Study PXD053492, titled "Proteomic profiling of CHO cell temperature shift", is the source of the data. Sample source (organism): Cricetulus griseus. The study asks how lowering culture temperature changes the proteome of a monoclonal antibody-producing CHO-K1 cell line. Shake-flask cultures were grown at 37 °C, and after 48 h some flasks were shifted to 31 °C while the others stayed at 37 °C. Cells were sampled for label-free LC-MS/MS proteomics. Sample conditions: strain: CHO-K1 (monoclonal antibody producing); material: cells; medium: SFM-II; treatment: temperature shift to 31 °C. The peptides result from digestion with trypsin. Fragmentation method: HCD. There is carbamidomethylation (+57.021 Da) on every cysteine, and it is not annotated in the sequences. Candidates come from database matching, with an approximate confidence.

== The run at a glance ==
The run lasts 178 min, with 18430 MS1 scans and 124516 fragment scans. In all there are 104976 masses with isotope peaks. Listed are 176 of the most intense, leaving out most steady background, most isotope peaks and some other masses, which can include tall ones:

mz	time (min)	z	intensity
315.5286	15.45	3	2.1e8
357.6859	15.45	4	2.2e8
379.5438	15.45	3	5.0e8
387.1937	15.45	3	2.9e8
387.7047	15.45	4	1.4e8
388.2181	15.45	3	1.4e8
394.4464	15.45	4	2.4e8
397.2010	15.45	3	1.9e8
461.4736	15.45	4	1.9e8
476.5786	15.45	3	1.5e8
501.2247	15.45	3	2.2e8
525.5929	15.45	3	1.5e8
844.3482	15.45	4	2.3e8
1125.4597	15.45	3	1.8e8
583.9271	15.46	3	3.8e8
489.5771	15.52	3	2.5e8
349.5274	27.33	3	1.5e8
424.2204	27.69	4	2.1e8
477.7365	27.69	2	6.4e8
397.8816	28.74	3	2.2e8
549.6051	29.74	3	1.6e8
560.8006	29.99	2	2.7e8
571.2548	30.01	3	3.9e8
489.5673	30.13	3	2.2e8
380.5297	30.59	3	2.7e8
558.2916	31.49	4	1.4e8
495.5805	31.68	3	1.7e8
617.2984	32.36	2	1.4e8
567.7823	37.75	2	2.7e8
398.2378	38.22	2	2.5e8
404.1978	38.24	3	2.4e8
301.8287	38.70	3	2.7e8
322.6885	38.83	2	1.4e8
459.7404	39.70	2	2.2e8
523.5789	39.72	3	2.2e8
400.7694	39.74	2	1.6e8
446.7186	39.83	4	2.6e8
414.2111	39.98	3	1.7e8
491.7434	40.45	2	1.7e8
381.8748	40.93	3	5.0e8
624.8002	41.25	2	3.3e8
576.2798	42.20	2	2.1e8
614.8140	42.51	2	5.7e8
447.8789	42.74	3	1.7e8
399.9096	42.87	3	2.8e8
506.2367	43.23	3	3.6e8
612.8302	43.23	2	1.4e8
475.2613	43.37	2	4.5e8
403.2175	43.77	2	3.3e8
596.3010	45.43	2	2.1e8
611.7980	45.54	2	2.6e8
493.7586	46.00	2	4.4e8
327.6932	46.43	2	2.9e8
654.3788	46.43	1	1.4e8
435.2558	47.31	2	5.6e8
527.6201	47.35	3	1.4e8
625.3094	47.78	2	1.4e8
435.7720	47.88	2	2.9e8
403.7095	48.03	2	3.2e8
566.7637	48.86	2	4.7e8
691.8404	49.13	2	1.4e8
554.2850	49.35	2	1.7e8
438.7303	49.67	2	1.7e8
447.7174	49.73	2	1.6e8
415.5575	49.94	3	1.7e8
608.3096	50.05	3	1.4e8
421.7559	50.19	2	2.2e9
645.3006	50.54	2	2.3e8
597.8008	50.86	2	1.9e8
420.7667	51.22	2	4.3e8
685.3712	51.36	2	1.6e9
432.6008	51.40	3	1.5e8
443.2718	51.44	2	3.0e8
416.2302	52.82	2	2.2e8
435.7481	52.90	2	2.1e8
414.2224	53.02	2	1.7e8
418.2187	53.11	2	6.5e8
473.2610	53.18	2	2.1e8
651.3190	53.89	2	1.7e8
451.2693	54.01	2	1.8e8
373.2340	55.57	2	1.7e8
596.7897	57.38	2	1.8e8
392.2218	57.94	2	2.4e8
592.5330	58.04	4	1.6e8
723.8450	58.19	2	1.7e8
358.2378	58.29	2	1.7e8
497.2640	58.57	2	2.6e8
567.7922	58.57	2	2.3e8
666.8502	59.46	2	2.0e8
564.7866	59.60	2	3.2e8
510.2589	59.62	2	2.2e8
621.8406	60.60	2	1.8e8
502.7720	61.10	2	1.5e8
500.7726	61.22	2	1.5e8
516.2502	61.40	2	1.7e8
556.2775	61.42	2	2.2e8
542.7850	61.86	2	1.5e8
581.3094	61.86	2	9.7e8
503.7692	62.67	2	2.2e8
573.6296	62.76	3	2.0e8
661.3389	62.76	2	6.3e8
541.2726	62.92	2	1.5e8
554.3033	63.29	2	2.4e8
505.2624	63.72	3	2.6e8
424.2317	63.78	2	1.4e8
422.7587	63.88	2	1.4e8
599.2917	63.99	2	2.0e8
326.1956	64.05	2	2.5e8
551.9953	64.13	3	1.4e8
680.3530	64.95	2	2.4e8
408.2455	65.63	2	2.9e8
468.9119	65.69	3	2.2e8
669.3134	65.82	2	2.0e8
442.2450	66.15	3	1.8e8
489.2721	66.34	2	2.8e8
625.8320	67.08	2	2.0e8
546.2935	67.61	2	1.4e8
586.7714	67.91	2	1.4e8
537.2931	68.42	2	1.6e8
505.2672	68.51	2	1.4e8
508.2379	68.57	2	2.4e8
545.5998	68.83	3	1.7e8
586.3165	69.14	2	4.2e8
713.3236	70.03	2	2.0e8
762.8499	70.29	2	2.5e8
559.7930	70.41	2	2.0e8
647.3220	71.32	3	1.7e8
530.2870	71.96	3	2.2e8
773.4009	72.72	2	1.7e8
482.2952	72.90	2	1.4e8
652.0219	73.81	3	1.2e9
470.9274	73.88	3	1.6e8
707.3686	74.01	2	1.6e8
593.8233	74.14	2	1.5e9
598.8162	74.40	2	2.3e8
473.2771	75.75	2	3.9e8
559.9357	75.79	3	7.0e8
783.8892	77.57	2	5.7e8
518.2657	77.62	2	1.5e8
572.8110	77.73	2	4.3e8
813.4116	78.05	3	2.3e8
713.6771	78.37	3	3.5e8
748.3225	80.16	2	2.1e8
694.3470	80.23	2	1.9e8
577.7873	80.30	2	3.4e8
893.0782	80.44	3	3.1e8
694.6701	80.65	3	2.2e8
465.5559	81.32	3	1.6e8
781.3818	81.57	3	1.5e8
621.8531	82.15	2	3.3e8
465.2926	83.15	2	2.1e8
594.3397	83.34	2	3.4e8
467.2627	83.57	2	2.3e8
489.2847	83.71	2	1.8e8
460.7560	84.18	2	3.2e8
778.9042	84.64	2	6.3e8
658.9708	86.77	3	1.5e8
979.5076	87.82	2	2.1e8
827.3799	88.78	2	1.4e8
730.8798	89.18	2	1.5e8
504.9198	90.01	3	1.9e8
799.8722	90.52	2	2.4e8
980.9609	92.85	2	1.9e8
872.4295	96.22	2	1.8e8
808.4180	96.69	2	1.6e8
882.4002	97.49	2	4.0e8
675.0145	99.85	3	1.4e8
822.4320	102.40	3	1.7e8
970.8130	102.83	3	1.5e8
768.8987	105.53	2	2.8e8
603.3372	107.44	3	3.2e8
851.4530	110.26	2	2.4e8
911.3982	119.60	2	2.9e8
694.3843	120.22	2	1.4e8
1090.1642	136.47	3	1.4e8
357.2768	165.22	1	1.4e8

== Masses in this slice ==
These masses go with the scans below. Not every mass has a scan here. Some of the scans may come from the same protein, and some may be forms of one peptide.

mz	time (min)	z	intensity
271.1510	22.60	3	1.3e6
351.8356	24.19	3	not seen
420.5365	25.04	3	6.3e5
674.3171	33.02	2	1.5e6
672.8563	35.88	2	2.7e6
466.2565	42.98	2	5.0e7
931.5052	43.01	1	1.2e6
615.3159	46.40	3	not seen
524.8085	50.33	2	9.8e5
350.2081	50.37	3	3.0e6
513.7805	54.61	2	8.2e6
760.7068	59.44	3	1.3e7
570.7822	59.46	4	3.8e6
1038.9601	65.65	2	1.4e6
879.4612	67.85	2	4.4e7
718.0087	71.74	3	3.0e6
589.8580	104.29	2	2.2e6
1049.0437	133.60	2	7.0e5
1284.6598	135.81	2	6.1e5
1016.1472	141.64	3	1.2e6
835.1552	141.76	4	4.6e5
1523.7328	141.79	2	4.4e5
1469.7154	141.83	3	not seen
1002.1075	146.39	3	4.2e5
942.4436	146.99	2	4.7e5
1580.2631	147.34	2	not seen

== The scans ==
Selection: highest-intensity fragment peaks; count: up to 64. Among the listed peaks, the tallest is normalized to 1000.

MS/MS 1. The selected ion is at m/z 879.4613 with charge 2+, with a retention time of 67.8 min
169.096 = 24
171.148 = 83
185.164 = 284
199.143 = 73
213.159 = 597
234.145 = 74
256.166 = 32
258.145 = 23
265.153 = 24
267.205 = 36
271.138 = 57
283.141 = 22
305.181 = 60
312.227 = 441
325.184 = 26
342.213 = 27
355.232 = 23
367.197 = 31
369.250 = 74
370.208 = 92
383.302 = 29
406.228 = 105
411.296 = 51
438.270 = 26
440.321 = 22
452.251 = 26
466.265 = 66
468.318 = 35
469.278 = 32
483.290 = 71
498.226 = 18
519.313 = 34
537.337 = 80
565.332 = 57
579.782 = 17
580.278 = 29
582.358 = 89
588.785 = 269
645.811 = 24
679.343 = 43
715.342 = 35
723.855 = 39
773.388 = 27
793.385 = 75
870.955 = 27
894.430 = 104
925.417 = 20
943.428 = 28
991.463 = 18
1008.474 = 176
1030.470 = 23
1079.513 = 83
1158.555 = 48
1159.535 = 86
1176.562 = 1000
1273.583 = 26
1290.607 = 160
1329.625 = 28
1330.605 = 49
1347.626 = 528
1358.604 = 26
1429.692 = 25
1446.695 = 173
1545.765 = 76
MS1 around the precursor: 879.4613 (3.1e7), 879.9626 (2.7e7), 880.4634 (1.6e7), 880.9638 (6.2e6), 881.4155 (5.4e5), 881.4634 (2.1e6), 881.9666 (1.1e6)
Putative peptide: VIVVGNPANTNCLTASK (99%)
Fragment matches:
* 169.096 = int PA
* 171.148 = int VV-CO
* 185.164 = a2+
* 199.143 = int VV
* 213.159 = b2+
* 234.145 = y2+
* 256.166 = int VVG
* 271.138 = int VGN
* 283.141 = int NPA
* 305.181 = y3+
* 312.227 = b3+
* 369.250 = int IVVG
* 370.208 = int VVGN
* 383.302 = a4+
* 406.228 = y4+
* 411.296 = b4+
* 440.321 = a5+
* 468.318 = b5+
* 498.226 = int PANTN
* 519.313 = y5+
* 565.332 = b6-NH3+
* 579.782 = y11-H2O++
* 580.278 = y11-NH3++
* 582.358 = b6+
* 588.785 = y11++
* 645.811 = y12++
* 679.343 = y6+
* 715.342 = y14-NH3++
* 723.855 = y14++
* 773.388 = y15++
* 793.385 = y7+
* 870.955 = prec-NH3++
* 894.430 = y8+
* 1008.474 = y9+
* 1079.513 = y10+
* 1158.555 = y11-H2O+
* 1159.535 = y11-NH3+
* 1176.562 = y11+
* 1273.583 = y12-NH3+
* 1290.607 = y12+
* 1329.625 = y13-H2O+
* 1330.605 = y13-NH3+
* 1347.626 = y13+
* 1446.695 = y14+
* 1545.765 = y15+

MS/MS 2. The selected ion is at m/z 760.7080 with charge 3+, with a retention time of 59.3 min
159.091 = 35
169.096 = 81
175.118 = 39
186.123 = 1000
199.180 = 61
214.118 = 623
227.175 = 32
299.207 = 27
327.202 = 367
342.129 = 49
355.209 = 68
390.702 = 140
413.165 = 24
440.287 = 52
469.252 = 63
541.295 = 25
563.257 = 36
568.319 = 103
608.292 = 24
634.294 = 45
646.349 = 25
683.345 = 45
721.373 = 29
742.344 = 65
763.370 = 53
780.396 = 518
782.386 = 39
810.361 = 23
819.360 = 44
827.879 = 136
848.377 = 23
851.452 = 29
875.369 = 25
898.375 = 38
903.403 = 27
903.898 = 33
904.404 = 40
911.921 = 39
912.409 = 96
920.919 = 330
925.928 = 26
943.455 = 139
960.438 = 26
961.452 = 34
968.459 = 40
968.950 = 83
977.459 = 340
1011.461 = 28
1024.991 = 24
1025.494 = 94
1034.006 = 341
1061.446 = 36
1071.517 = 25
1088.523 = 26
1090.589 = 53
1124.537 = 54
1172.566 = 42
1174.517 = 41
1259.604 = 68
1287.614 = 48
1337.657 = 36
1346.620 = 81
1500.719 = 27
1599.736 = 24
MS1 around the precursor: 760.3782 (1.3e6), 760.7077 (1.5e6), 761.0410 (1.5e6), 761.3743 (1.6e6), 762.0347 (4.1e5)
Putative peptide: NVIIWGNHSSTQYPDVNHAK (99%)
Fragment matches:
* 159.091 = imm(W)
* 186.123 = a2+
* 199.180 = int II-CO
* 214.118 = b2+
* 227.175 = int II
* 299.207 = a3+
* 327.202 = b3+
* 355.209 = y3+
* 390.702 = y7++
* 440.287 = b4+
* 469.252 = y4+
* 563.257 = int PDVNH
* 568.319 = y5+
* 634.294 = int PDVNHA
* 683.345 = y6+
* 742.344 = y13++
* 763.370 = y7-NH3+
* 780.396 = y7+
* 819.360 = y15-NH3++
* 827.879 = y15++
* 911.921 = y16-H2O++
* 912.409 = y16-NH3++
* 920.919 = y16++
* 943.455 = y8+
* 968.459 = y17-H2O++
* 968.950 = y17-NH3++
* 977.459 = y17++
* 1024.991 = y18-H2O++
* 1025.494 = y18-NH3++
* 1034.006 = y18++
* 1071.517 = y9+
* 1172.566 = y10+
* 1259.604 = y11+
* 1337.657 = b12+
* 1346.620 = y12+
* 1500.719 = b13+

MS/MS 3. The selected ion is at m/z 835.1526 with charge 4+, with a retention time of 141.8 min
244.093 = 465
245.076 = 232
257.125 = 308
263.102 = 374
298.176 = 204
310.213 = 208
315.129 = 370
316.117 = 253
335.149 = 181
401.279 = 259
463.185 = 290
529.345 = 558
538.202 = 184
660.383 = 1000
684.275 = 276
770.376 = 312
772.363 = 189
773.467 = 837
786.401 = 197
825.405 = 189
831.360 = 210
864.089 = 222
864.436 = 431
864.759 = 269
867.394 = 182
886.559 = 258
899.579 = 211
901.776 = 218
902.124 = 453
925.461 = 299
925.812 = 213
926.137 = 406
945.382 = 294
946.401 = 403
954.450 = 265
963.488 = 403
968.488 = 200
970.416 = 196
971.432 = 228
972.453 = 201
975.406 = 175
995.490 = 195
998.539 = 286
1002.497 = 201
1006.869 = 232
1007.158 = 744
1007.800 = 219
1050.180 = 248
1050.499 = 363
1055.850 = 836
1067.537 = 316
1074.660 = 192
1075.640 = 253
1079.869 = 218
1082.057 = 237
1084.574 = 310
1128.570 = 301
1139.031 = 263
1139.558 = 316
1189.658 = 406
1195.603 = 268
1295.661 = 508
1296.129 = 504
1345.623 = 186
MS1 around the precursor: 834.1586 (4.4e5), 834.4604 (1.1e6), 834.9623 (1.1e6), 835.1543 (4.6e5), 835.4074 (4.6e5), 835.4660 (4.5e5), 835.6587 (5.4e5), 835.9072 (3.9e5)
Putative peptide: TAFDEAIAELDTLNEDSYKDSTLIMQLLR with a sodium ion in place of a proton (+21.982 Da) (unlocalised) (40%); another sequence or form (60%)
Fragment matches:
* 401.279 = y3+
* 529.345 = y4+
* 660.383 = y5+
* 773.467 = y6+
* 864.089 = y22+++
* 886.559 = y7+
* 901.776 = y23+++
* 925.461 = y24+++
* 963.488 = y16++
* 968.488 = y25+++
* 1055.850 = y27+++
* 1189.658 = y10+
* 1195.603 = y20++
* 1295.661 = y22++

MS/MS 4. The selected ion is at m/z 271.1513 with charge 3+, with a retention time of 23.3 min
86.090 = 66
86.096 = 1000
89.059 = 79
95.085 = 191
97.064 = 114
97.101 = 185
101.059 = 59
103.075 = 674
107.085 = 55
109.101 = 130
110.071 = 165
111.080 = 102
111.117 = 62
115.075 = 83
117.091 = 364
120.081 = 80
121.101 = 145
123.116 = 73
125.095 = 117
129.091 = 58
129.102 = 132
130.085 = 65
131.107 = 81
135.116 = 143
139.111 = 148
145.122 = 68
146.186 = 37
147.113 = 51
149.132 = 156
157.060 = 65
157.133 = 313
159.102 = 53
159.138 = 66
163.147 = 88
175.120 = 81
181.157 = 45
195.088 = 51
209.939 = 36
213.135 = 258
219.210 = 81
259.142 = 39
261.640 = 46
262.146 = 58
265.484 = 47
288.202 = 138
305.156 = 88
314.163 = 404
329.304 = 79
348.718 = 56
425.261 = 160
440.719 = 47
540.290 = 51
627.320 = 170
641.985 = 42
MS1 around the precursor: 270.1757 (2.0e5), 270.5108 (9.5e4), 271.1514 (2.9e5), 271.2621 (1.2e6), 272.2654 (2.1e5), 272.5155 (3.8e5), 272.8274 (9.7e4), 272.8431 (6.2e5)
Putative peptide: AISDHIR (98%)
Fragment matches:
* 86.096 = imm(L/I)
* 110.071 = imm(H)
* 157.133 = a2+
* 175.120 = y1+
* 213.135 = y3++
* 261.640 = y4-H2O++
* 288.202 = y2+
* 305.156 = y5-H2O++
* 314.163 = y5++
* 425.261 = y3+
* 540.290 = y4+
* 627.320 = y5+

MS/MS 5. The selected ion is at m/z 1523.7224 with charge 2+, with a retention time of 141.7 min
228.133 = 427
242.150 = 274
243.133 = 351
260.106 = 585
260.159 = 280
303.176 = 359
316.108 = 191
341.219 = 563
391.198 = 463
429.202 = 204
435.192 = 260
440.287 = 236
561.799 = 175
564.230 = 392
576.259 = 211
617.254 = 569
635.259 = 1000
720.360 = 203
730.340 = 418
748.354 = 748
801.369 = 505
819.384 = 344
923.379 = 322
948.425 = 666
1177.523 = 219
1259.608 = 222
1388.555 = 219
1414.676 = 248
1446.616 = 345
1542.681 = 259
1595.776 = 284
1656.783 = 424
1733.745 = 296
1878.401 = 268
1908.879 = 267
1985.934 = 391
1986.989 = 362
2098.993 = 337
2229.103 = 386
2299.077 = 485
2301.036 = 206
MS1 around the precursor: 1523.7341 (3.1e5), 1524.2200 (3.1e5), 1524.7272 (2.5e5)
Putative peptide: TAFDEAIAELDTLNEDSYKDSTLIMQL (90%)
Fragment matches:
* 228.133 = int LN
* 242.150 = y2-H2O+
* 243.133 = y2-NH3+
* 260.106 = int MQ
* 260.159 = y2+
* 391.198 = y3+
* 435.192 = b4+
* 564.230 = b5+
* 617.254 = b6-H2O+
* 635.259 = b6+
* 730.340 = b7-H2O+
* 748.354 = b7+
* 801.369 = b8-H2O+
* 819.384 = b8+
* 948.425 = b9+
* 1656.783 = y14+
* 1985.934 = y17+
* 2098.993 = y18+
* 2299.077 = y20+

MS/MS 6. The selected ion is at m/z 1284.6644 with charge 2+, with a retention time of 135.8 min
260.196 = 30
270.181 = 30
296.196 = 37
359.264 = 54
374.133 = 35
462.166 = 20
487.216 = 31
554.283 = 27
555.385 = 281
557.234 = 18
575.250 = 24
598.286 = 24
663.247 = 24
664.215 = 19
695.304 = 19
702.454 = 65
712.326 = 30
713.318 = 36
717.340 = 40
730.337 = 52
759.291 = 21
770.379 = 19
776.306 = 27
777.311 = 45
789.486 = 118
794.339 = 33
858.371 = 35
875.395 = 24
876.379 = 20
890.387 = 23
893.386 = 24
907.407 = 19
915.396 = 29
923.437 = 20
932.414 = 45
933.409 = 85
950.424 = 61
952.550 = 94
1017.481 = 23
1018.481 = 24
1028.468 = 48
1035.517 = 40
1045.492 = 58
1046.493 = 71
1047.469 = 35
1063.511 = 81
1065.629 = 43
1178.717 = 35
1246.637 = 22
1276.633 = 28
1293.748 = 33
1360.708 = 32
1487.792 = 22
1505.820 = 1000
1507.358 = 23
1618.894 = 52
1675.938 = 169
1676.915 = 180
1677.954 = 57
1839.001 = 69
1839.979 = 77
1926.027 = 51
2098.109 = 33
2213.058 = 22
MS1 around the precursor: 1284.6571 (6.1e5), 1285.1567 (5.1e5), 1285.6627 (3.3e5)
Putative peptide: GVISDGNSYGIPDDLLYSFPVVIK (99%)
Fragment matches:
* 260.196 = y2+
* 270.181 = b3+
* 296.196 = int PVV
* 359.264 = y3+
* 374.133 = int SDGN
* 554.283 = int PDDLL
* 555.385 = y5+
* 702.454 = y6+
* 712.326 = b8-H2O+
* 713.318 = b8-NH3+
* 717.340 = int PDDLLY
* 730.337 = b8+
* 789.486 = y7+
* 875.395 = b9-H2O+
* 876.379 = b9-NH3+
* 932.414 = b10-H2O+
* 950.424 = b10+
* 952.550 = y8+
* 1045.492 = b11-H2O+
* 1046.493 = b11-H2O+ M+1
* 1063.511 = b11+
* 1065.629 = y9+
* 1178.717 = y10+
* 1293.748 = y11+
* 1505.820 = y13+
* 1618.894 = y14+
* 1675.938 = y15+
* 1839.001 = y16+
* 1926.027 = y17+

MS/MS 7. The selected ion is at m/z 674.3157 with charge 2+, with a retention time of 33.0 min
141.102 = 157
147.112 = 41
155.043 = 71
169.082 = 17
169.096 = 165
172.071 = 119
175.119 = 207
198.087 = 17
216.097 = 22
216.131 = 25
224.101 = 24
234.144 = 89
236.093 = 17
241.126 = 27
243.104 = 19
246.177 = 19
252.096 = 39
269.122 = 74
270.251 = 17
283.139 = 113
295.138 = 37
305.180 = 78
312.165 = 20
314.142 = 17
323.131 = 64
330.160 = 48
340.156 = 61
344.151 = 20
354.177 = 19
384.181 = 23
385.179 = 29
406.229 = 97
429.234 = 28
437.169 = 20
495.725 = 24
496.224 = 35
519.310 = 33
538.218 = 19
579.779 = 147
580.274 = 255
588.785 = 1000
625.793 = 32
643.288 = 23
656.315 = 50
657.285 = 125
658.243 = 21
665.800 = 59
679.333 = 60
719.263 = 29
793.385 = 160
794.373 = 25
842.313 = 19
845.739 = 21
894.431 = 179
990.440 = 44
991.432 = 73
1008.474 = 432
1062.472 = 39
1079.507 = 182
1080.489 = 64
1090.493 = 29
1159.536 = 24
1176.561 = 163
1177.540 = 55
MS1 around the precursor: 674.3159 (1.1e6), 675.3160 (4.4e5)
Against scan 1, this peptide measures about 410.29 Da lighter. The peaks in common include scan 1's y5+, y6+, y7+, y8+, y9+, y10+, y11+ and y11++. Shifted by that mass: that scan's b6+ to 172.071 (b2+ here).
Putative peptide: GNPANTNCLTASK (99%)
Fragment matches:
* 141.102 = int PA-CO
* 147.112 = y1+
* 155.043 = b2-NH3+
* 169.096 = int PA
* 172.071 = b2+
* 198.087 = int NT-H2O
* 216.097 = int NT
* 216.131 = y2-H2O+
* 234.144 = y2+
* 241.126 = a3+
* 252.096 = b3-NH3+
* 269.122 = b3+
* 283.139 = int NPA
* 305.180 = y3+
* 312.165 = a4+
* 323.131 = b4-NH3+
* 340.156 = b4+
* 406.229 = y4+
* 496.224 = y9-NH3++
* 519.310 = y5+
* 538.218 = b6-NH3+
* 579.779 = y11-H2O++
* 580.274 = y11-NH3++
* 588.785 = y11++
* 665.800 = prec-NH3++
* 679.333 = y6+
* 793.385 = y7+
* 894.431 = y8+
* 1008.474 = y9+
* 1062.472 = y10-NH3+
* 1079.507 = y10+
* 1159.536 = y11-NH3+
* 1176.561 = y11+

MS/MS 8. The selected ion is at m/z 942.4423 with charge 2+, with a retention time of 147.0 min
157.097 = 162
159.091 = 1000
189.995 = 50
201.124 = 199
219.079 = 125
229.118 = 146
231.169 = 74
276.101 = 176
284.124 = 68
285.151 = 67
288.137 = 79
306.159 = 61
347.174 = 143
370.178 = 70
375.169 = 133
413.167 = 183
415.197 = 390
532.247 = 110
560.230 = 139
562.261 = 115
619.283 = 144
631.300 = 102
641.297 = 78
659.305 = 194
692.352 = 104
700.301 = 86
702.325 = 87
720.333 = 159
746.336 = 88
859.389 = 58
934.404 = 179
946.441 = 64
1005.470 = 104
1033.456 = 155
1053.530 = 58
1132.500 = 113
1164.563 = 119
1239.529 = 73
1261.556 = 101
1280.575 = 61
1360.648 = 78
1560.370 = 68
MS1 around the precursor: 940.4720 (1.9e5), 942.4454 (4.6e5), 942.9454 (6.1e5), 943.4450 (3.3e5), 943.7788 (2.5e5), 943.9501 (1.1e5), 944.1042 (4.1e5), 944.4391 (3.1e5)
Putative peptide: DIWFGTPEGEFVSMGVI (99%)
Fragment matches:
* 157.097 = int GV
* 159.091 = imm(W)
* 201.124 = a2+
* 219.079 = int SM
* 229.118 = b2+
* 231.169 = y2+
* 276.101 = int SMG
* 284.124 = int PEG
* 288.137 = int MGV
* 375.169 = int VSMG
* 413.167 = int PEGE
* 415.197 = b3+
* 560.230 = int PEGEF
* 562.261 = b4+
* 619.283 = b5+
* 659.305 = int PEGEFV
* 702.325 = b6-H2O+
* 720.333 = b6+
* 946.441 = b8+
* 1132.500 = b10+
* 1164.563 = y11+
* 1261.556 = b11-H2O+

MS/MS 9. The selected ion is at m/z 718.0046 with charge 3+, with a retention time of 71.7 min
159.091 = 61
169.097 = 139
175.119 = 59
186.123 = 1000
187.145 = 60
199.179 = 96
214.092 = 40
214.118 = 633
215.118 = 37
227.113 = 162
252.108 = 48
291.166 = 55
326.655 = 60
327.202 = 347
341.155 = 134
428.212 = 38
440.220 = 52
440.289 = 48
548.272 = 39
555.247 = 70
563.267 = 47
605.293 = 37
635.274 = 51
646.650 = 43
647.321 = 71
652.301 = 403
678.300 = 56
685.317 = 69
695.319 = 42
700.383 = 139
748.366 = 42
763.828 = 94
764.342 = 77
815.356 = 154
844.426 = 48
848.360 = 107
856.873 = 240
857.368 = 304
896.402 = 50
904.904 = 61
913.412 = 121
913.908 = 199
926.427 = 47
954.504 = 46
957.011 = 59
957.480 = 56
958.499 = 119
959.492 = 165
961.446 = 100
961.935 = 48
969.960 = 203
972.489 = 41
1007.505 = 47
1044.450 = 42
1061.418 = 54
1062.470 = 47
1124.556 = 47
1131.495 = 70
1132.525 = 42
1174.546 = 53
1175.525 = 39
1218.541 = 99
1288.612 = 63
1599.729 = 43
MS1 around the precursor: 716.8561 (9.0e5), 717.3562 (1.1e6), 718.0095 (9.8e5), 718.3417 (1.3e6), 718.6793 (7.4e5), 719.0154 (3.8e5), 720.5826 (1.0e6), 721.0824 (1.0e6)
Against scan 2, this peptide measures about 128.11 Da lighter. Recurring here: that scan's b2+, b3+ and b4+. Shifted by that mass, divided by the ion's charge: that scan's y5+ to 440.220 (y4+ here), y6+ to 555.247 (y5+ here), y7+ to 652.301 (y6+ here), y7++ to 326.655 (y6++ here), y8+ to 815.356 (y7+ here).
Putative peptide: NVIIWGNHSSTQYPDVNHA (99%)
Fragment matches:
* 159.091 = imm(W)
* 186.123 = a2+
* 214.118 = b2+
* 227.113 = y2+
* 252.108 = int NH
* 326.655 = y6++
* 327.202 = b3+
* 341.155 = y3+
* 440.220 = y4+
* 440.289 = b4+
* 555.247 = y5+
* 605.293 = b11++
* 635.274 = y6-NH3+
* 652.301 = y6+
* 678.300 = y12++
* 763.828 = y14++
* 815.356 = y7+
* 848.360 = y15-NH3++
* 856.873 = y15++
* 857.368 = y15++ M+1
* 904.904 = y16-NH3++
* 913.412 = y16++
* 913.908 = y16++ M+1
* 961.446 = y17-NH3++
* 969.960 = y17++
* 1131.495 = y10+
* 1218.541 = y11+

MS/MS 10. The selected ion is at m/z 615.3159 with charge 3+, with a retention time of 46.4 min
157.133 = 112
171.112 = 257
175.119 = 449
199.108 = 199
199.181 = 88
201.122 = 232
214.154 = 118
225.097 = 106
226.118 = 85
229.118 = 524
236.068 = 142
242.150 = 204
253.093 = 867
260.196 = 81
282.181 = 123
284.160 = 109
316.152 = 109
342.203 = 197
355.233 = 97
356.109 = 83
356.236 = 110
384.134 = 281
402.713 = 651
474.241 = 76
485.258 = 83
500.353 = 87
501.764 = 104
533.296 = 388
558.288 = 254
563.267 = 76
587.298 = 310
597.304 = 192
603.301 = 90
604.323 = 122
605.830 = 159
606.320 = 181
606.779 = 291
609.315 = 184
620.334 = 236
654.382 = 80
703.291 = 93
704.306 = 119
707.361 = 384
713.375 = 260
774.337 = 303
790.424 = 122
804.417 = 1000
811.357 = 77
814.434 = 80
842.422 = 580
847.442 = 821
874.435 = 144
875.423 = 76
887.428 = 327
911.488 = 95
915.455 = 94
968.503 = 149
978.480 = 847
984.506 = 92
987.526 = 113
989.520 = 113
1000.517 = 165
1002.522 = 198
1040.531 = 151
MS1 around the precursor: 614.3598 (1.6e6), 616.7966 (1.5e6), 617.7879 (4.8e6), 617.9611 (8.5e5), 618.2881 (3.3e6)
Putative peptide: KQIEDVEPTPSSSSAIR (90%)
Fragment matches:
* 175.119 = y1+
* 402.713 = y8++
* 501.764 = y10++
* 533.296 = y5+
* 603.301 = y6-NH3+
* 609.315 = prec-H2O+++
* 620.334 = y6+
* 707.361 = y7+
* 713.375 = b6+
* 804.417 = y8+
* 842.422 = b7+
* 984.506 = y10-H2O+
* 1002.522 = y10+
* 1040.531 = b9+

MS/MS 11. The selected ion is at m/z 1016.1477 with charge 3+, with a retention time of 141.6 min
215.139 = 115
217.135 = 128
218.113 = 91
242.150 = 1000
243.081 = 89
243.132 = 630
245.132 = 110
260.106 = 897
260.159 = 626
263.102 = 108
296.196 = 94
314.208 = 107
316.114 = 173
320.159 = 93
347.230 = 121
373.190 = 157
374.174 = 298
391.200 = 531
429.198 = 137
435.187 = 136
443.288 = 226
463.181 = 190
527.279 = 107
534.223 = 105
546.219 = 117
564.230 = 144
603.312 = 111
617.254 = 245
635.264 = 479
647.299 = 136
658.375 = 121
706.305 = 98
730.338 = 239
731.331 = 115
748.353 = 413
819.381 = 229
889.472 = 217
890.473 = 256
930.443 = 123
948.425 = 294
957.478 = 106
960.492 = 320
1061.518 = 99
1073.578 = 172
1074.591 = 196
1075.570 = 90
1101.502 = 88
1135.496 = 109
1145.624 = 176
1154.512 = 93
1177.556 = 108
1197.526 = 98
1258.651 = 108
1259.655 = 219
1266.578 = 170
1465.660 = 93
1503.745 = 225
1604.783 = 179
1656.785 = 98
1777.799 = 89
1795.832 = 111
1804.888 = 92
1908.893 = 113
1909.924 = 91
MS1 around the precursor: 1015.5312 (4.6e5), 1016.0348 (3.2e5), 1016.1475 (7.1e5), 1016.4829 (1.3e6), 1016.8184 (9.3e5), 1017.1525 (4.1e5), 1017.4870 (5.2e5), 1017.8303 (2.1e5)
The same neutral mass as scan 5, at another charge and at about the same time. The peaks in common include that scan's b5+, b6+, b7+, b8+, b9+, y2+, y3+ and y14+.
Putative peptide: TAFDEAIAELDTLNEDSYKDSTLIMQL (90%)
Fragment matches:
* 242.150 = y2-H2O+
* 243.132 = y2-NH3+
* 260.159 = y2+
* 316.114 = int DEA
* 320.159 = b3+
* 373.190 = y3-H2O+
* 374.174 = y3-NH3+
* 391.200 = y3+
* 429.198 = int DEAI
* 435.187 = b4+
* 463.181 = int AFDE
* 546.219 = b5-H2O+
* 564.230 = b5+
* 617.254 = b6-H2O+
* 635.264 = b6+
* 730.338 = b7-H2O+
* 748.353 = b7+
* 819.381 = b8+
* 948.425 = b9+
* 1061.518 = b10+
* 1656.785 = y14+

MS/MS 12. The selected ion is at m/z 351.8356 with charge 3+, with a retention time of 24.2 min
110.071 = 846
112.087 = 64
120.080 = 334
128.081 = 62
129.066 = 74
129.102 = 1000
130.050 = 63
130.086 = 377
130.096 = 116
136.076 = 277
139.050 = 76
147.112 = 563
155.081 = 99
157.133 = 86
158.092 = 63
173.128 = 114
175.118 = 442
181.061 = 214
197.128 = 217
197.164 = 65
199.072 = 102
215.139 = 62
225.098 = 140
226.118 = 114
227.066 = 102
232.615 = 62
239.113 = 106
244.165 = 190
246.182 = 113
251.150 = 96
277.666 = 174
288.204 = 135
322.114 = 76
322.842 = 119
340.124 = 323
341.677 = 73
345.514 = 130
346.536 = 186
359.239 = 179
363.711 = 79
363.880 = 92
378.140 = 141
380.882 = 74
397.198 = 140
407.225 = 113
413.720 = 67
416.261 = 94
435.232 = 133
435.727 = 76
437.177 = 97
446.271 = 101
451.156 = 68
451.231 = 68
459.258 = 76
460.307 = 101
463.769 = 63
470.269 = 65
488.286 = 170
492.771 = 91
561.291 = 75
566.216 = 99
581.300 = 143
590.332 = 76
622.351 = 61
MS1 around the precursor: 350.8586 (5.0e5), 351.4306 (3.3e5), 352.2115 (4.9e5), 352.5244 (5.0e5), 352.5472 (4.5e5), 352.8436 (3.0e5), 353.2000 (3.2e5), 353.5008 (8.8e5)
Putative peptide: SHDPEEAIR (99%)
Fragment matches:
* 110.071 = imm(H)
* 112.087 = imm(R-NH3)
* 158.092 = y1-NH3+
* 175.118 = y1+
* 225.098 = b2+
* 288.204 = y2+
* 322.114 = b3-H2O+
* 340.124 = b3+
* 359.239 = y3+
* 437.177 = b4+
* 470.269 = y4-H2O+
* 488.286 = y4+
* 566.216 = b5+

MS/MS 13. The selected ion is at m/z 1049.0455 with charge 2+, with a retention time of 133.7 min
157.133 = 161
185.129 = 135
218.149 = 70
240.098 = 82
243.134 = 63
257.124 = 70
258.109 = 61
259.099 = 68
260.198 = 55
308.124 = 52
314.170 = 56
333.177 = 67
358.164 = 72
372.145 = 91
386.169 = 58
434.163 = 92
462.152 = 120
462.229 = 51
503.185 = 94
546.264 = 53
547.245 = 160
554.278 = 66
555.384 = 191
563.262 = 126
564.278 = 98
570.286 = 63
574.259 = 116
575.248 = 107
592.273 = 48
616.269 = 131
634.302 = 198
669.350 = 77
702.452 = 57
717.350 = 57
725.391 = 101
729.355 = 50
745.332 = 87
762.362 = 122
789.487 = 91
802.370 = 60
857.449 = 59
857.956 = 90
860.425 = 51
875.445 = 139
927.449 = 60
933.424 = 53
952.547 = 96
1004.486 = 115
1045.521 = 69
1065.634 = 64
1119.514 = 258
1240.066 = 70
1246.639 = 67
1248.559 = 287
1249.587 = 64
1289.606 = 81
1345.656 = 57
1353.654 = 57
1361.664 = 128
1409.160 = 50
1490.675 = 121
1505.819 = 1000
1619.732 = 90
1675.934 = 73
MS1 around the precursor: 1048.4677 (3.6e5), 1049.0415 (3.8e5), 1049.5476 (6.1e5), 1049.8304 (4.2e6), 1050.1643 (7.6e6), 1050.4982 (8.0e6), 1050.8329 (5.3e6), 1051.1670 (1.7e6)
Relative to scan 6, the neutral mass is about 471.24 Da lighter. The peaks in common include that scan's y2+, y5+, y6+, y7+, y8+, y9+, y13+ and y15+. Moved by the same mass: scan 6's b8+ to 259.099 (b3+ here), b11+ to 592.273 (b6+ here).
Putative peptide: GNSYGIPDDLLYSFPVVIK (99%)
Fragment matches:
* 259.099 = b3+
* 260.198 = y2+
* 308.124 = int SYG
* 554.278 = int PDDLL
* 555.384 = y5+
* 564.278 = a6+
* 574.259 = b6-H2O+
* 575.248 = b6-NH3+
* 592.273 = b6+
* 702.452 = y6+
* 789.487 = y7+
* 952.547 = y8+
* 1065.634 = y9+
* 1505.819 = y13+
* 1675.934 = y15+

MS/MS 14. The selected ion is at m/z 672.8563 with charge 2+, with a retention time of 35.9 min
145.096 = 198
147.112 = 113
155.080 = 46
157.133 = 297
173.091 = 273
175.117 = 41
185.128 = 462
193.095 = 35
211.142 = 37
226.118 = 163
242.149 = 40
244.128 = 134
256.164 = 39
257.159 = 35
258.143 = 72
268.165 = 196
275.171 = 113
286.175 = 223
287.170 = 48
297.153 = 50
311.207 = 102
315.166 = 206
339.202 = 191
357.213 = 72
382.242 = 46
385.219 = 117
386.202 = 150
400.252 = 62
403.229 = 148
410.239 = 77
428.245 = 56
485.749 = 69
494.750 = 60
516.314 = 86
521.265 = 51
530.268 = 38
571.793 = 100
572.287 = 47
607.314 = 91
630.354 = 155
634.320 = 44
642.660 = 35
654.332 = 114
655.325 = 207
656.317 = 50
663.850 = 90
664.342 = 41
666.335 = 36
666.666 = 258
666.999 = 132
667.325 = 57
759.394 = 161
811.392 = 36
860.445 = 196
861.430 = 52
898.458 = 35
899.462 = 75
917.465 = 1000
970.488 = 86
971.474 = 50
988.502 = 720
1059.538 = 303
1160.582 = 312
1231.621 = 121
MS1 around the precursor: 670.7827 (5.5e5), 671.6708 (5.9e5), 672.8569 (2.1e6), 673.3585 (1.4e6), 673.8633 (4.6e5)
Putative peptide: IATAAGTENIQQK (99%)
Fragment matches:
* 145.096 = int AT-CO
* 147.112 = y1+
* 155.080 = int AT-H2O
* 157.133 = a2+
* 173.091 = int AT
* 185.128 = b2+
* 226.118 = int ATA-H2O
* 242.149 = int IQ
* 244.128 = int ATA
* 257.159 = y2-H2O+
* 258.143 = y2-NH3+
* 268.165 = b3-H2O+
* 275.171 = y2+
* 286.175 = b3+
* 315.166 = int ATAA
* 339.202 = b4-H2O+
* 357.213 = b4+
* 385.219 = y3-H2O+
* 386.202 = y3-NH3+
* 400.252 = a5+
* 403.229 = y3+
* 410.239 = b5-H2O+
* 428.245 = b5+
* 485.749 = y9-H2O++
* 494.750 = y9++
* 516.314 = y4+
* 521.265 = y10-H2O++
* 530.268 = y10++
* 571.793 = y11-H2O++
* 572.287 = y11-NH3++
* 607.314 = y12-H2O++
* 630.354 = y5+
* 663.850 = prec-H2O++
* 664.342 = prec-NH3++
* 759.394 = y6+
* 811.392 = b9-H2O+
* 860.445 = y7+
* 899.462 = y8-H2O+
* 917.465 = y8+
* 970.488 = y9-H2O+
* 971.474 = y9-NH3+
* 988.502 = y9+
* 1059.538 = y10+
* 1160.582 = y11+
* 1231.621 = y12+

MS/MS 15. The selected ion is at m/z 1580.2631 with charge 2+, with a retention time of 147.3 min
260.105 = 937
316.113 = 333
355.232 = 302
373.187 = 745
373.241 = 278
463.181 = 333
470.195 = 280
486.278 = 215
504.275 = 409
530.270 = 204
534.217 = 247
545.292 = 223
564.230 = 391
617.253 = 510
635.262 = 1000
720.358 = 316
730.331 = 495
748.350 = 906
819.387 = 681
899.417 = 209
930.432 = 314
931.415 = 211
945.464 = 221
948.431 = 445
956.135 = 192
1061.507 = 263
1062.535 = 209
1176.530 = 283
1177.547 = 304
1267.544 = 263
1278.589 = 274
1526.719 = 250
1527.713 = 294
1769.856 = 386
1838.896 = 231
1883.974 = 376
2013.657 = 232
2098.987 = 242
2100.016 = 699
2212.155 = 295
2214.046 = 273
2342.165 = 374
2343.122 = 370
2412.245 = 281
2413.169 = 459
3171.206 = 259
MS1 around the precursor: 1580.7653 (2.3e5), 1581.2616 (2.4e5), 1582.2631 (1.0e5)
Against scan 5, this peptide measures about 113.08 Da heavier. The peaks in common include that scan's b5+, b6+, b7+, b8+ and b9+. Shifted by that mass: that scan's y2+ to 373.241 (y3+ here), y3+ to 504.275 (y4+ here), y14+ to 1769.856 (y15+ here), y17+ to 2098.987 (y18+ here).
Putative peptide: TAFDEAIAELDTLNEDSYKDSTLIMQLL (90%)
Fragment matches:
* 316.113 = int DEA
* 355.232 = y3-H2O+
* 373.187 = int IMQ
* 373.241 = y3+
* 463.181 = int AFDE
* 504.275 = y4+
* 564.230 = b5+
* 617.253 = b6-H2O+
* 635.262 = b6+
* 730.331 = b7-H2O+
* 748.350 = b7+
* 819.387 = b8+
* 930.432 = b9-H2O+
* 948.431 = b9+
* 1061.507 = b10+
* 1176.530 = b11+
* 1769.856 = y15+
* 2098.987 = y18+

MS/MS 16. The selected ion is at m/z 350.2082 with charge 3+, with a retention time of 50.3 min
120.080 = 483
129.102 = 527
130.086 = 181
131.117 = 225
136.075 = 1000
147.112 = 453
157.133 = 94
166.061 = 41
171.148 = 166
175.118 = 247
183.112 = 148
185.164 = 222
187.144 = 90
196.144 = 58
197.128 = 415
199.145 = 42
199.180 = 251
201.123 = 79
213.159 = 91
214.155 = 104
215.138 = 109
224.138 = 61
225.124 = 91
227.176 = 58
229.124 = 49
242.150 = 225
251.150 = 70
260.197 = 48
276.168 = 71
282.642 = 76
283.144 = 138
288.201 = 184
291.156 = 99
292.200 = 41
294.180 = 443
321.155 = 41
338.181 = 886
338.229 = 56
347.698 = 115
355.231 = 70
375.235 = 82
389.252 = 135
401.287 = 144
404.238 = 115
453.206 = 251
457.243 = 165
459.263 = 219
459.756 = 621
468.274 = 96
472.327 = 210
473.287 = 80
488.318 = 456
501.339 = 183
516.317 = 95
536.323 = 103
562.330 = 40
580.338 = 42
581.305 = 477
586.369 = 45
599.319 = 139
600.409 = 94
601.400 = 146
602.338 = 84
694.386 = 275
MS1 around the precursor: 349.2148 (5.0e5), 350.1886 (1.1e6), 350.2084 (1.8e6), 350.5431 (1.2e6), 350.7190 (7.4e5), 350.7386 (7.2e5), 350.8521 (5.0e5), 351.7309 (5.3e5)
Putative peptide: LQLIKDYR (99%)
Fragment matches:
* 136.075 = imm(Y)
* 175.118 = y1+
* 199.180 = int LI-CO
* 214.155 = a2+
* 224.138 = b2-H2O+
* 225.124 = b2-NH3+
* 227.176 = int LI
* 242.150 = b2+
* 282.642 = y4-NH3++
* 291.156 = y4++
* 321.155 = y2-NH3+
* 338.181 = y2+
* 347.698 = y5++
* 355.231 = b3+
* 404.238 = y6++
* 453.206 = y3+
* 459.263 = y7-H2O++
* 459.756 = y7-NH3++
* 468.274 = y7++
* 581.305 = y4+
* 694.386 = y5+

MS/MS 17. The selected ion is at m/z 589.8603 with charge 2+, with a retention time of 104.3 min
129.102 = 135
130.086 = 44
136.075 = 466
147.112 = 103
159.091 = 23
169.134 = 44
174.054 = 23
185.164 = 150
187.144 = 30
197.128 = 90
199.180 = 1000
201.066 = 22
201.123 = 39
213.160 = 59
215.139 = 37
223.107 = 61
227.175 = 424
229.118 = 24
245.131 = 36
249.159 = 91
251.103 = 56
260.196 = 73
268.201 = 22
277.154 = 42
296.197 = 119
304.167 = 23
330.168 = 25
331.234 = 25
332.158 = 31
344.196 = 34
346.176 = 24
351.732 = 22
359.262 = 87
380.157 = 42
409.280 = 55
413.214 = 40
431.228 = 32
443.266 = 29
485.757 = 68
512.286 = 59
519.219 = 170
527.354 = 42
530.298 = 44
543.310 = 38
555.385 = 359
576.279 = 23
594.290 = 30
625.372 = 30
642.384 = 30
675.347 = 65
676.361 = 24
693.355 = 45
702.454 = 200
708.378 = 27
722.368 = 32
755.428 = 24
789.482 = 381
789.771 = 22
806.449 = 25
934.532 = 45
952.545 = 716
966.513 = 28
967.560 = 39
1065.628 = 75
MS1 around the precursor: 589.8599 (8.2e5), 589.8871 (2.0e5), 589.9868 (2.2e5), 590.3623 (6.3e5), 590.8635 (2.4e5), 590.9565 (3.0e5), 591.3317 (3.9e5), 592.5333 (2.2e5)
Relative to scan 13, the neutral mass is about 918.37 Da lighter. Shared peaks include scan 13's y2+, y5+, y6+, y7+, y8+ and y9+.
Putative peptide: LLYSFPVVIK (99%)
Fragment matches:
* 129.102 = y1-H2O+
* 130.086 = y1-NH3+
* 136.075 = imm(Y)
* 147.112 = y1+
* 169.134 = int PV-CO
* 185.164 = int VI-CO
* 197.128 = int PV
* 199.180 = a2+
* 213.160 = int VI
* 223.107 = int YS-CO
* 227.175 = b2+
* 249.159 = int LY-CO
* 251.103 = int YS
* 260.196 = y2+
* 277.154 = int LY
* 296.197 = int PVV
* 332.158 = int SFP
* 344.196 = int FPV
* 351.732 = y6++
* 359.262 = y3+
* 409.280 = int PVVI
* 431.228 = int SFPV
* 443.266 = int FPVV
* 555.385 = y5+
* 702.454 = y6+
* 789.482 = y7+
* 934.532 = y8-H2O+
* 952.545 = y8+
* 1065.628 = y9+

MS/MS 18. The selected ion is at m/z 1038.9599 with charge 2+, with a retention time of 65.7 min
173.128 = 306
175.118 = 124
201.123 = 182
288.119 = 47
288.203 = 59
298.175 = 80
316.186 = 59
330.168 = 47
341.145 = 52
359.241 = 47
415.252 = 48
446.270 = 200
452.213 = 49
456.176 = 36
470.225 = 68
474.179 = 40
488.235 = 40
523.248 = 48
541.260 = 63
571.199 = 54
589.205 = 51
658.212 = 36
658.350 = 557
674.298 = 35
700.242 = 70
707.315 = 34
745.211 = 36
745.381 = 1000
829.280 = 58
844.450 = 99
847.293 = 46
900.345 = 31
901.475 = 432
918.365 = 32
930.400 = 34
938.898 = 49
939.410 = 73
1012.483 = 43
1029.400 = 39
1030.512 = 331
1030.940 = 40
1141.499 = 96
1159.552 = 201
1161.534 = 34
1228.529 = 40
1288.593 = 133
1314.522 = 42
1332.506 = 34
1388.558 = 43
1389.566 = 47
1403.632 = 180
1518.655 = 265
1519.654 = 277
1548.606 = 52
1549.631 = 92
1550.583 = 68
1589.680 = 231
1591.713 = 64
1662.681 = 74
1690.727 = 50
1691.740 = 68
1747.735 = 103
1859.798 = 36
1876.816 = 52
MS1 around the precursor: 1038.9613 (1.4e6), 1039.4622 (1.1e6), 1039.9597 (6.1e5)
Putative peptide: SIEGTADDEEEGVSPDSAIR (99%)
Fragment matches:
* 173.128 = a2+
* 175.118 = y1+
* 201.123 = b2+
* 288.119 = int EGT
* 288.203 = y2+
* 330.168 = b3+
* 359.241 = y3+
* 446.270 = y4+
* 470.225 = b5-H2O+
* 488.235 = b5+
* 541.260 = b6-H2O+
* 658.350 = y6+
* 674.298 = b7+
* 745.381 = y7+
* 844.450 = y8+
* 900.345 = b9-H2O+
* 901.475 = y9+
* 918.365 = b9+
* 930.400 = y18-NH3++
* 938.898 = y18++
* 1029.400 = b10-H2O+
* 1030.512 = y10+
* 1159.552 = y11+
* 1288.593 = y12+
* 1314.522 = b13-H2O+
* 1403.632 = y13+
* 1518.655 = y14+
* 1519.654 = y14+ M+1
* 1589.680 = y15+
* 1690.727 = y16+
* 1691.740 = y16+ M+1
* 1747.735 = y17+
* 1859.798 = y18-NH3+
* 1876.816 = y18+

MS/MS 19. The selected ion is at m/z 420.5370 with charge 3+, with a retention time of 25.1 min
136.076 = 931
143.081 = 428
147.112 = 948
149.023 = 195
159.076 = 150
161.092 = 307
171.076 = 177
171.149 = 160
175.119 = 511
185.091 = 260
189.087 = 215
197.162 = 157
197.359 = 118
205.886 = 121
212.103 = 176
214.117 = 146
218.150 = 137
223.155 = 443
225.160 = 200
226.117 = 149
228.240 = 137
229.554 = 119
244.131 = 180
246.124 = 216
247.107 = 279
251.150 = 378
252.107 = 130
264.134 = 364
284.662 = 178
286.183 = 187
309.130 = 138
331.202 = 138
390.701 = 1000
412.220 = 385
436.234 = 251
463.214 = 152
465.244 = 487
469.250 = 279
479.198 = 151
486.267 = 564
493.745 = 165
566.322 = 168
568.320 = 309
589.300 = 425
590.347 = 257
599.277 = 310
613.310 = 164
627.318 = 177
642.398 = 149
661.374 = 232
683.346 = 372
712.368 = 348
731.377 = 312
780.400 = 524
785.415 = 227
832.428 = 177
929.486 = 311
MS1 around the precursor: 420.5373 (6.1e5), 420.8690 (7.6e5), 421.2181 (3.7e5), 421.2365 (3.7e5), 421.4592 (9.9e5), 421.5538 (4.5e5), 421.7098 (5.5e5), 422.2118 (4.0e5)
Relative to scan 2, the neutral mass is about 1020.51 Da lighter. The peaks in common include scan 2's y4+, y5+, y6+, y7+ and y7++.
Putative peptide: STQYPDVNHAK (99%)
Fragment matches:
* 136.076 = imm(Y)
* 147.112 = y1+
* 161.092 = a2+
* 171.076 = b2-H2O+
* 189.087 = b2+
* 218.150 = y2+
* 284.662 = y5++
* 390.701 = y7++
* 469.250 = y4+
* 568.320 = y5+
* 683.346 = y6+
* 780.400 = y7+

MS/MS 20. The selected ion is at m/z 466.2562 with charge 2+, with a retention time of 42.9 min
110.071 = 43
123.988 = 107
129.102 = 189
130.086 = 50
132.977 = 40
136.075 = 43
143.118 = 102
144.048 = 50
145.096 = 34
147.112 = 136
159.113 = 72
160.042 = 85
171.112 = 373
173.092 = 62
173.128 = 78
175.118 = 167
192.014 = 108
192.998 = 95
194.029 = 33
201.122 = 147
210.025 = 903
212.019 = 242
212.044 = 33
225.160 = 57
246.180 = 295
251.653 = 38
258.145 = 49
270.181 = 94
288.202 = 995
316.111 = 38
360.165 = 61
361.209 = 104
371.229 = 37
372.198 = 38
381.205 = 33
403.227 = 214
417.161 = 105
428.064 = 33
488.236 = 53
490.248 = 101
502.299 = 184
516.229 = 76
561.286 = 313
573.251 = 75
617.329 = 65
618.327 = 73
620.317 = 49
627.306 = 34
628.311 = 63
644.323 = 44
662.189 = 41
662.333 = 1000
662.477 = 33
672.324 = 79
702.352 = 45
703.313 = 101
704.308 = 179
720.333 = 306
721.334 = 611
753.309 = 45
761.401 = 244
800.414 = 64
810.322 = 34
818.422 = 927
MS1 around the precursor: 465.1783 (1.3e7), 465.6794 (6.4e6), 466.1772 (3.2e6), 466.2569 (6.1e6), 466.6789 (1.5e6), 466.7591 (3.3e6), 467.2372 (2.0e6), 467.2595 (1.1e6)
Putative peptide: LGVTAEDVK (99%)
Fragment matches:
* 129.102 = y1-H2O+
* 130.086 = y1-NH3+
* 143.118 = a2+
* 147.112 = y1+
* 171.112 = b2+
* 246.180 = y2+
* 258.145 = int GVT
* 270.181 = b3+
* 316.111 = int AED
* 361.209 = y3+
* 371.229 = b4+
* 372.198 = y7-H2O++
* 381.205 = y7++
* 417.161 = int TAED
* 490.248 = y4+
* 561.286 = y5+
* 644.323 = y6-H2O+
* 662.333 = y6+
* 761.401 = y7+
* 800.414 = y8-H2O+
* 818.422 = y8+

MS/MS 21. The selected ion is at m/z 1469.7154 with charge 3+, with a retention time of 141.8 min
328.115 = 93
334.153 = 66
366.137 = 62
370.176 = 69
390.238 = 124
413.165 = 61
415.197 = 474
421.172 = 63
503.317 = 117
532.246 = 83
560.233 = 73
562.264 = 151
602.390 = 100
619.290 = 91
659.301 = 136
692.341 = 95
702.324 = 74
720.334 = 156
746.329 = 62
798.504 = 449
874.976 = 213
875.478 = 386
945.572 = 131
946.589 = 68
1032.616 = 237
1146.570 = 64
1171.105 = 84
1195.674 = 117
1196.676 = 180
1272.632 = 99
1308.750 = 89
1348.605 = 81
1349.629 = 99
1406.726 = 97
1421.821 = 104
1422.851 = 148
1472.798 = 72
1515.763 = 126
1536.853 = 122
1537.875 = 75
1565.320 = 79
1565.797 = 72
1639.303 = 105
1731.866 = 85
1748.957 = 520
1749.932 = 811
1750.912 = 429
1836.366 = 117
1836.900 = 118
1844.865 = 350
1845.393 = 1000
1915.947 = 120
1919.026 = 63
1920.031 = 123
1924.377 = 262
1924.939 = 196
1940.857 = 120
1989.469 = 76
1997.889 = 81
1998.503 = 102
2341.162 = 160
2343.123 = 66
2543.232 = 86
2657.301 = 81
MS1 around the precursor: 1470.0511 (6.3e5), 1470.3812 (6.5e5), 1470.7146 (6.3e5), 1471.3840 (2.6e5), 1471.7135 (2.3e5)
Against scan 8, the neutral mass is about 2523.25 Da heavier. Shared peaks include scan 8's b3+, b4+, b5+ and b6+.
Putative peptide: DIWFGTPEGEFVSMGVISDGNSYGIPDDLLYSFPVVIKDK (90%)
Fragment matches:
* 328.115 = int PDD
* 390.238 = y3+
* 413.165 = int PEGE
* 415.197 = b3+
* 503.317 = y4+
* 560.233 = int PEGEF
* 562.264 = b4+
* 602.390 = y5+
* 619.290 = b5+
* 659.301 = int PEGEFV
* 692.341 = a6+
* 702.324 = b6-H2O+
* 720.334 = b6+
* 798.504 = y7+
* 874.976 = y15++
* 875.478 = y15++ M+1
* 945.572 = y8+
* 1032.616 = y9+
* 1195.674 = y10+
* 1308.750 = y11+
* 1421.821 = y12+
* 1536.853 = y13+
* 1748.957 = y15+
* 1919.026 = y17+
* 1920.031 = y17+ M+1

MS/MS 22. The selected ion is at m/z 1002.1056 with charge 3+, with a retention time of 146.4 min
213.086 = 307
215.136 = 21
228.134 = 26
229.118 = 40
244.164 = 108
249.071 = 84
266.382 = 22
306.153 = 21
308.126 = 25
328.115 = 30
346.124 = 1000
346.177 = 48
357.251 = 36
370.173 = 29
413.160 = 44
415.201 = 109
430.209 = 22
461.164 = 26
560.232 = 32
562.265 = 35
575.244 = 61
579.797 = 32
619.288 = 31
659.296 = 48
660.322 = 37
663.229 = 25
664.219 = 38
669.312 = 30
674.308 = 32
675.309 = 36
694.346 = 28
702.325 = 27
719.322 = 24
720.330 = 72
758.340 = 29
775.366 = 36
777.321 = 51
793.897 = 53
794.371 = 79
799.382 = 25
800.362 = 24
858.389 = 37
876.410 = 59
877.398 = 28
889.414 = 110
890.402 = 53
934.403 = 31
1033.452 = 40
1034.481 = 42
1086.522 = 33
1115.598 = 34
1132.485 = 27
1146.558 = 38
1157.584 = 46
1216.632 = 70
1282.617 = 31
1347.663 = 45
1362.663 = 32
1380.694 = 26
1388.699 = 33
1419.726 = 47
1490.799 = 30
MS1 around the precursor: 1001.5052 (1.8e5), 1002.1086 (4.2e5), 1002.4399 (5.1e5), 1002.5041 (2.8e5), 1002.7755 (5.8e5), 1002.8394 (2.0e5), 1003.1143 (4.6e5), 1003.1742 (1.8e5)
Against scan 8, the neutral mass is about 1120.42 Da heavier. Shared peaks include scan 8's b2+, b3+, b4+, b5+, b6+ and b10+.
Putative peptide: DIWFGTPEGEFVSMGVISDGNSYGIPDD (90%)
Fragment matches:
* 229.118 = b2+
* 249.071 = y2+
* 308.126 = int SYG
* 328.115 = y3-H2O+
* 346.124 = y3+
* 415.201 = b3+
* 560.232 = int PEGEF
* 562.265 = b4+
* 619.288 = b5+
* 702.325 = b6-H2O+
* 720.330 = b6+
* 799.382 = b7-H2O+
* 1132.485 = b10+

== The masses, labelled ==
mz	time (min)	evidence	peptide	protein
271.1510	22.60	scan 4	AISDHIR	Mdh1
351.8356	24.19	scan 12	SHDPEEAIR	Pds5a
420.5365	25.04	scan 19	STQYPDVNHAK	Mdh1
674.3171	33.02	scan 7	GNPANTNCLTASK	Mdh1
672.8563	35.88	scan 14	IATAAGTENIQQK	Pds5a
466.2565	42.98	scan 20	LGVTAEDVK	Mdh1
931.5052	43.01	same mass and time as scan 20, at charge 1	LGVTAEDVK	Mdh1
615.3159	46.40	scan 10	KQIEDVEPTPSSSSAIR	Wdr70
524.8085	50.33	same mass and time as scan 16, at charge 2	LQLIKDYR	Ywhaq
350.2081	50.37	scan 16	LQLIKDYR	Ywhaq
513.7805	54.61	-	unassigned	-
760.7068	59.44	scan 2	NVIIWGNHSSTQYPDVNHAK	Mdh1
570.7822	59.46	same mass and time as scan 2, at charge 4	NVIIWGNHSSTQYPDVNHAK	Mdh1
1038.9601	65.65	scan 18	SIEGTADDEEEGVSPDSAIR	Pds5a
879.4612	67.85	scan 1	VIVVGNPANTNCLTASK	Mdh1
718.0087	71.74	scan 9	NVIIWGNHSSTQYPDVNHA	Mdh1
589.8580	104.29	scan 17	LLYSFPVVIK	Mdh1
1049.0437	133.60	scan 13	GNSYGIPDDLLYSFPVVIK	Mdh1
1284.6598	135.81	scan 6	GVISDGNSYGIPDDLLYSFPVVIK	Mdh1
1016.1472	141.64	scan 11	TAFDEAIAELDTLNEDSYKDSTLIMQL	Ywhaq
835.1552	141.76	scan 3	TAFDEAIAELDTLNEDSYKDSTLIMQLLR and a sodium ion in place of a proton (+21.982 Da), position not fixed by the fragments (only a guess)	Ywhaq, if the peptide is right
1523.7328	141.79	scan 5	TAFDEAIAELDTLNEDSYKDSTLIMQL	Ywhaq
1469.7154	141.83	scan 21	DIWFGTPEGEFVSMGVISDGNSYGIPDDLLYSFPVVIKDK	Mdh1
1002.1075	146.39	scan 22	DIWFGTPEGEFVSMGVISDGNSYGIPDD	Mdh1
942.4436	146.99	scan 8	DIWFGTPEGEFVSMGVI	Mdh1
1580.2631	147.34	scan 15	TAFDEAIAELDTLNEDSYKDSTLIMQLL	Ywhaq

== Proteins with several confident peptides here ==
- Scans 1, 2, 4, 6, 7, 8, 9, 13, 17, 19, 20, 21 and 22: 13 peptides of Malate dehydrogenase (Mdh1, G3HDQ2). These scans cover residues 126-142, 171-199 and 249-295 of its 334 residues.
- Scans 5, 11, 15 and 16: 3 peptides of 14-3-3 protein theta (Ywhaq, A0A8C2N6A1). These scans cover residues 76-83 and 194-221 of its 245 residues. Scan 3 may belong here too.
- Scans 12, 14 and 18: 3 peptides of PDS5 cohesin associated factor A (Pds5a, A0A8C2LFI0). These scans cover residues 368-376, 637-656 and 1239-1251 of its 1336 residues.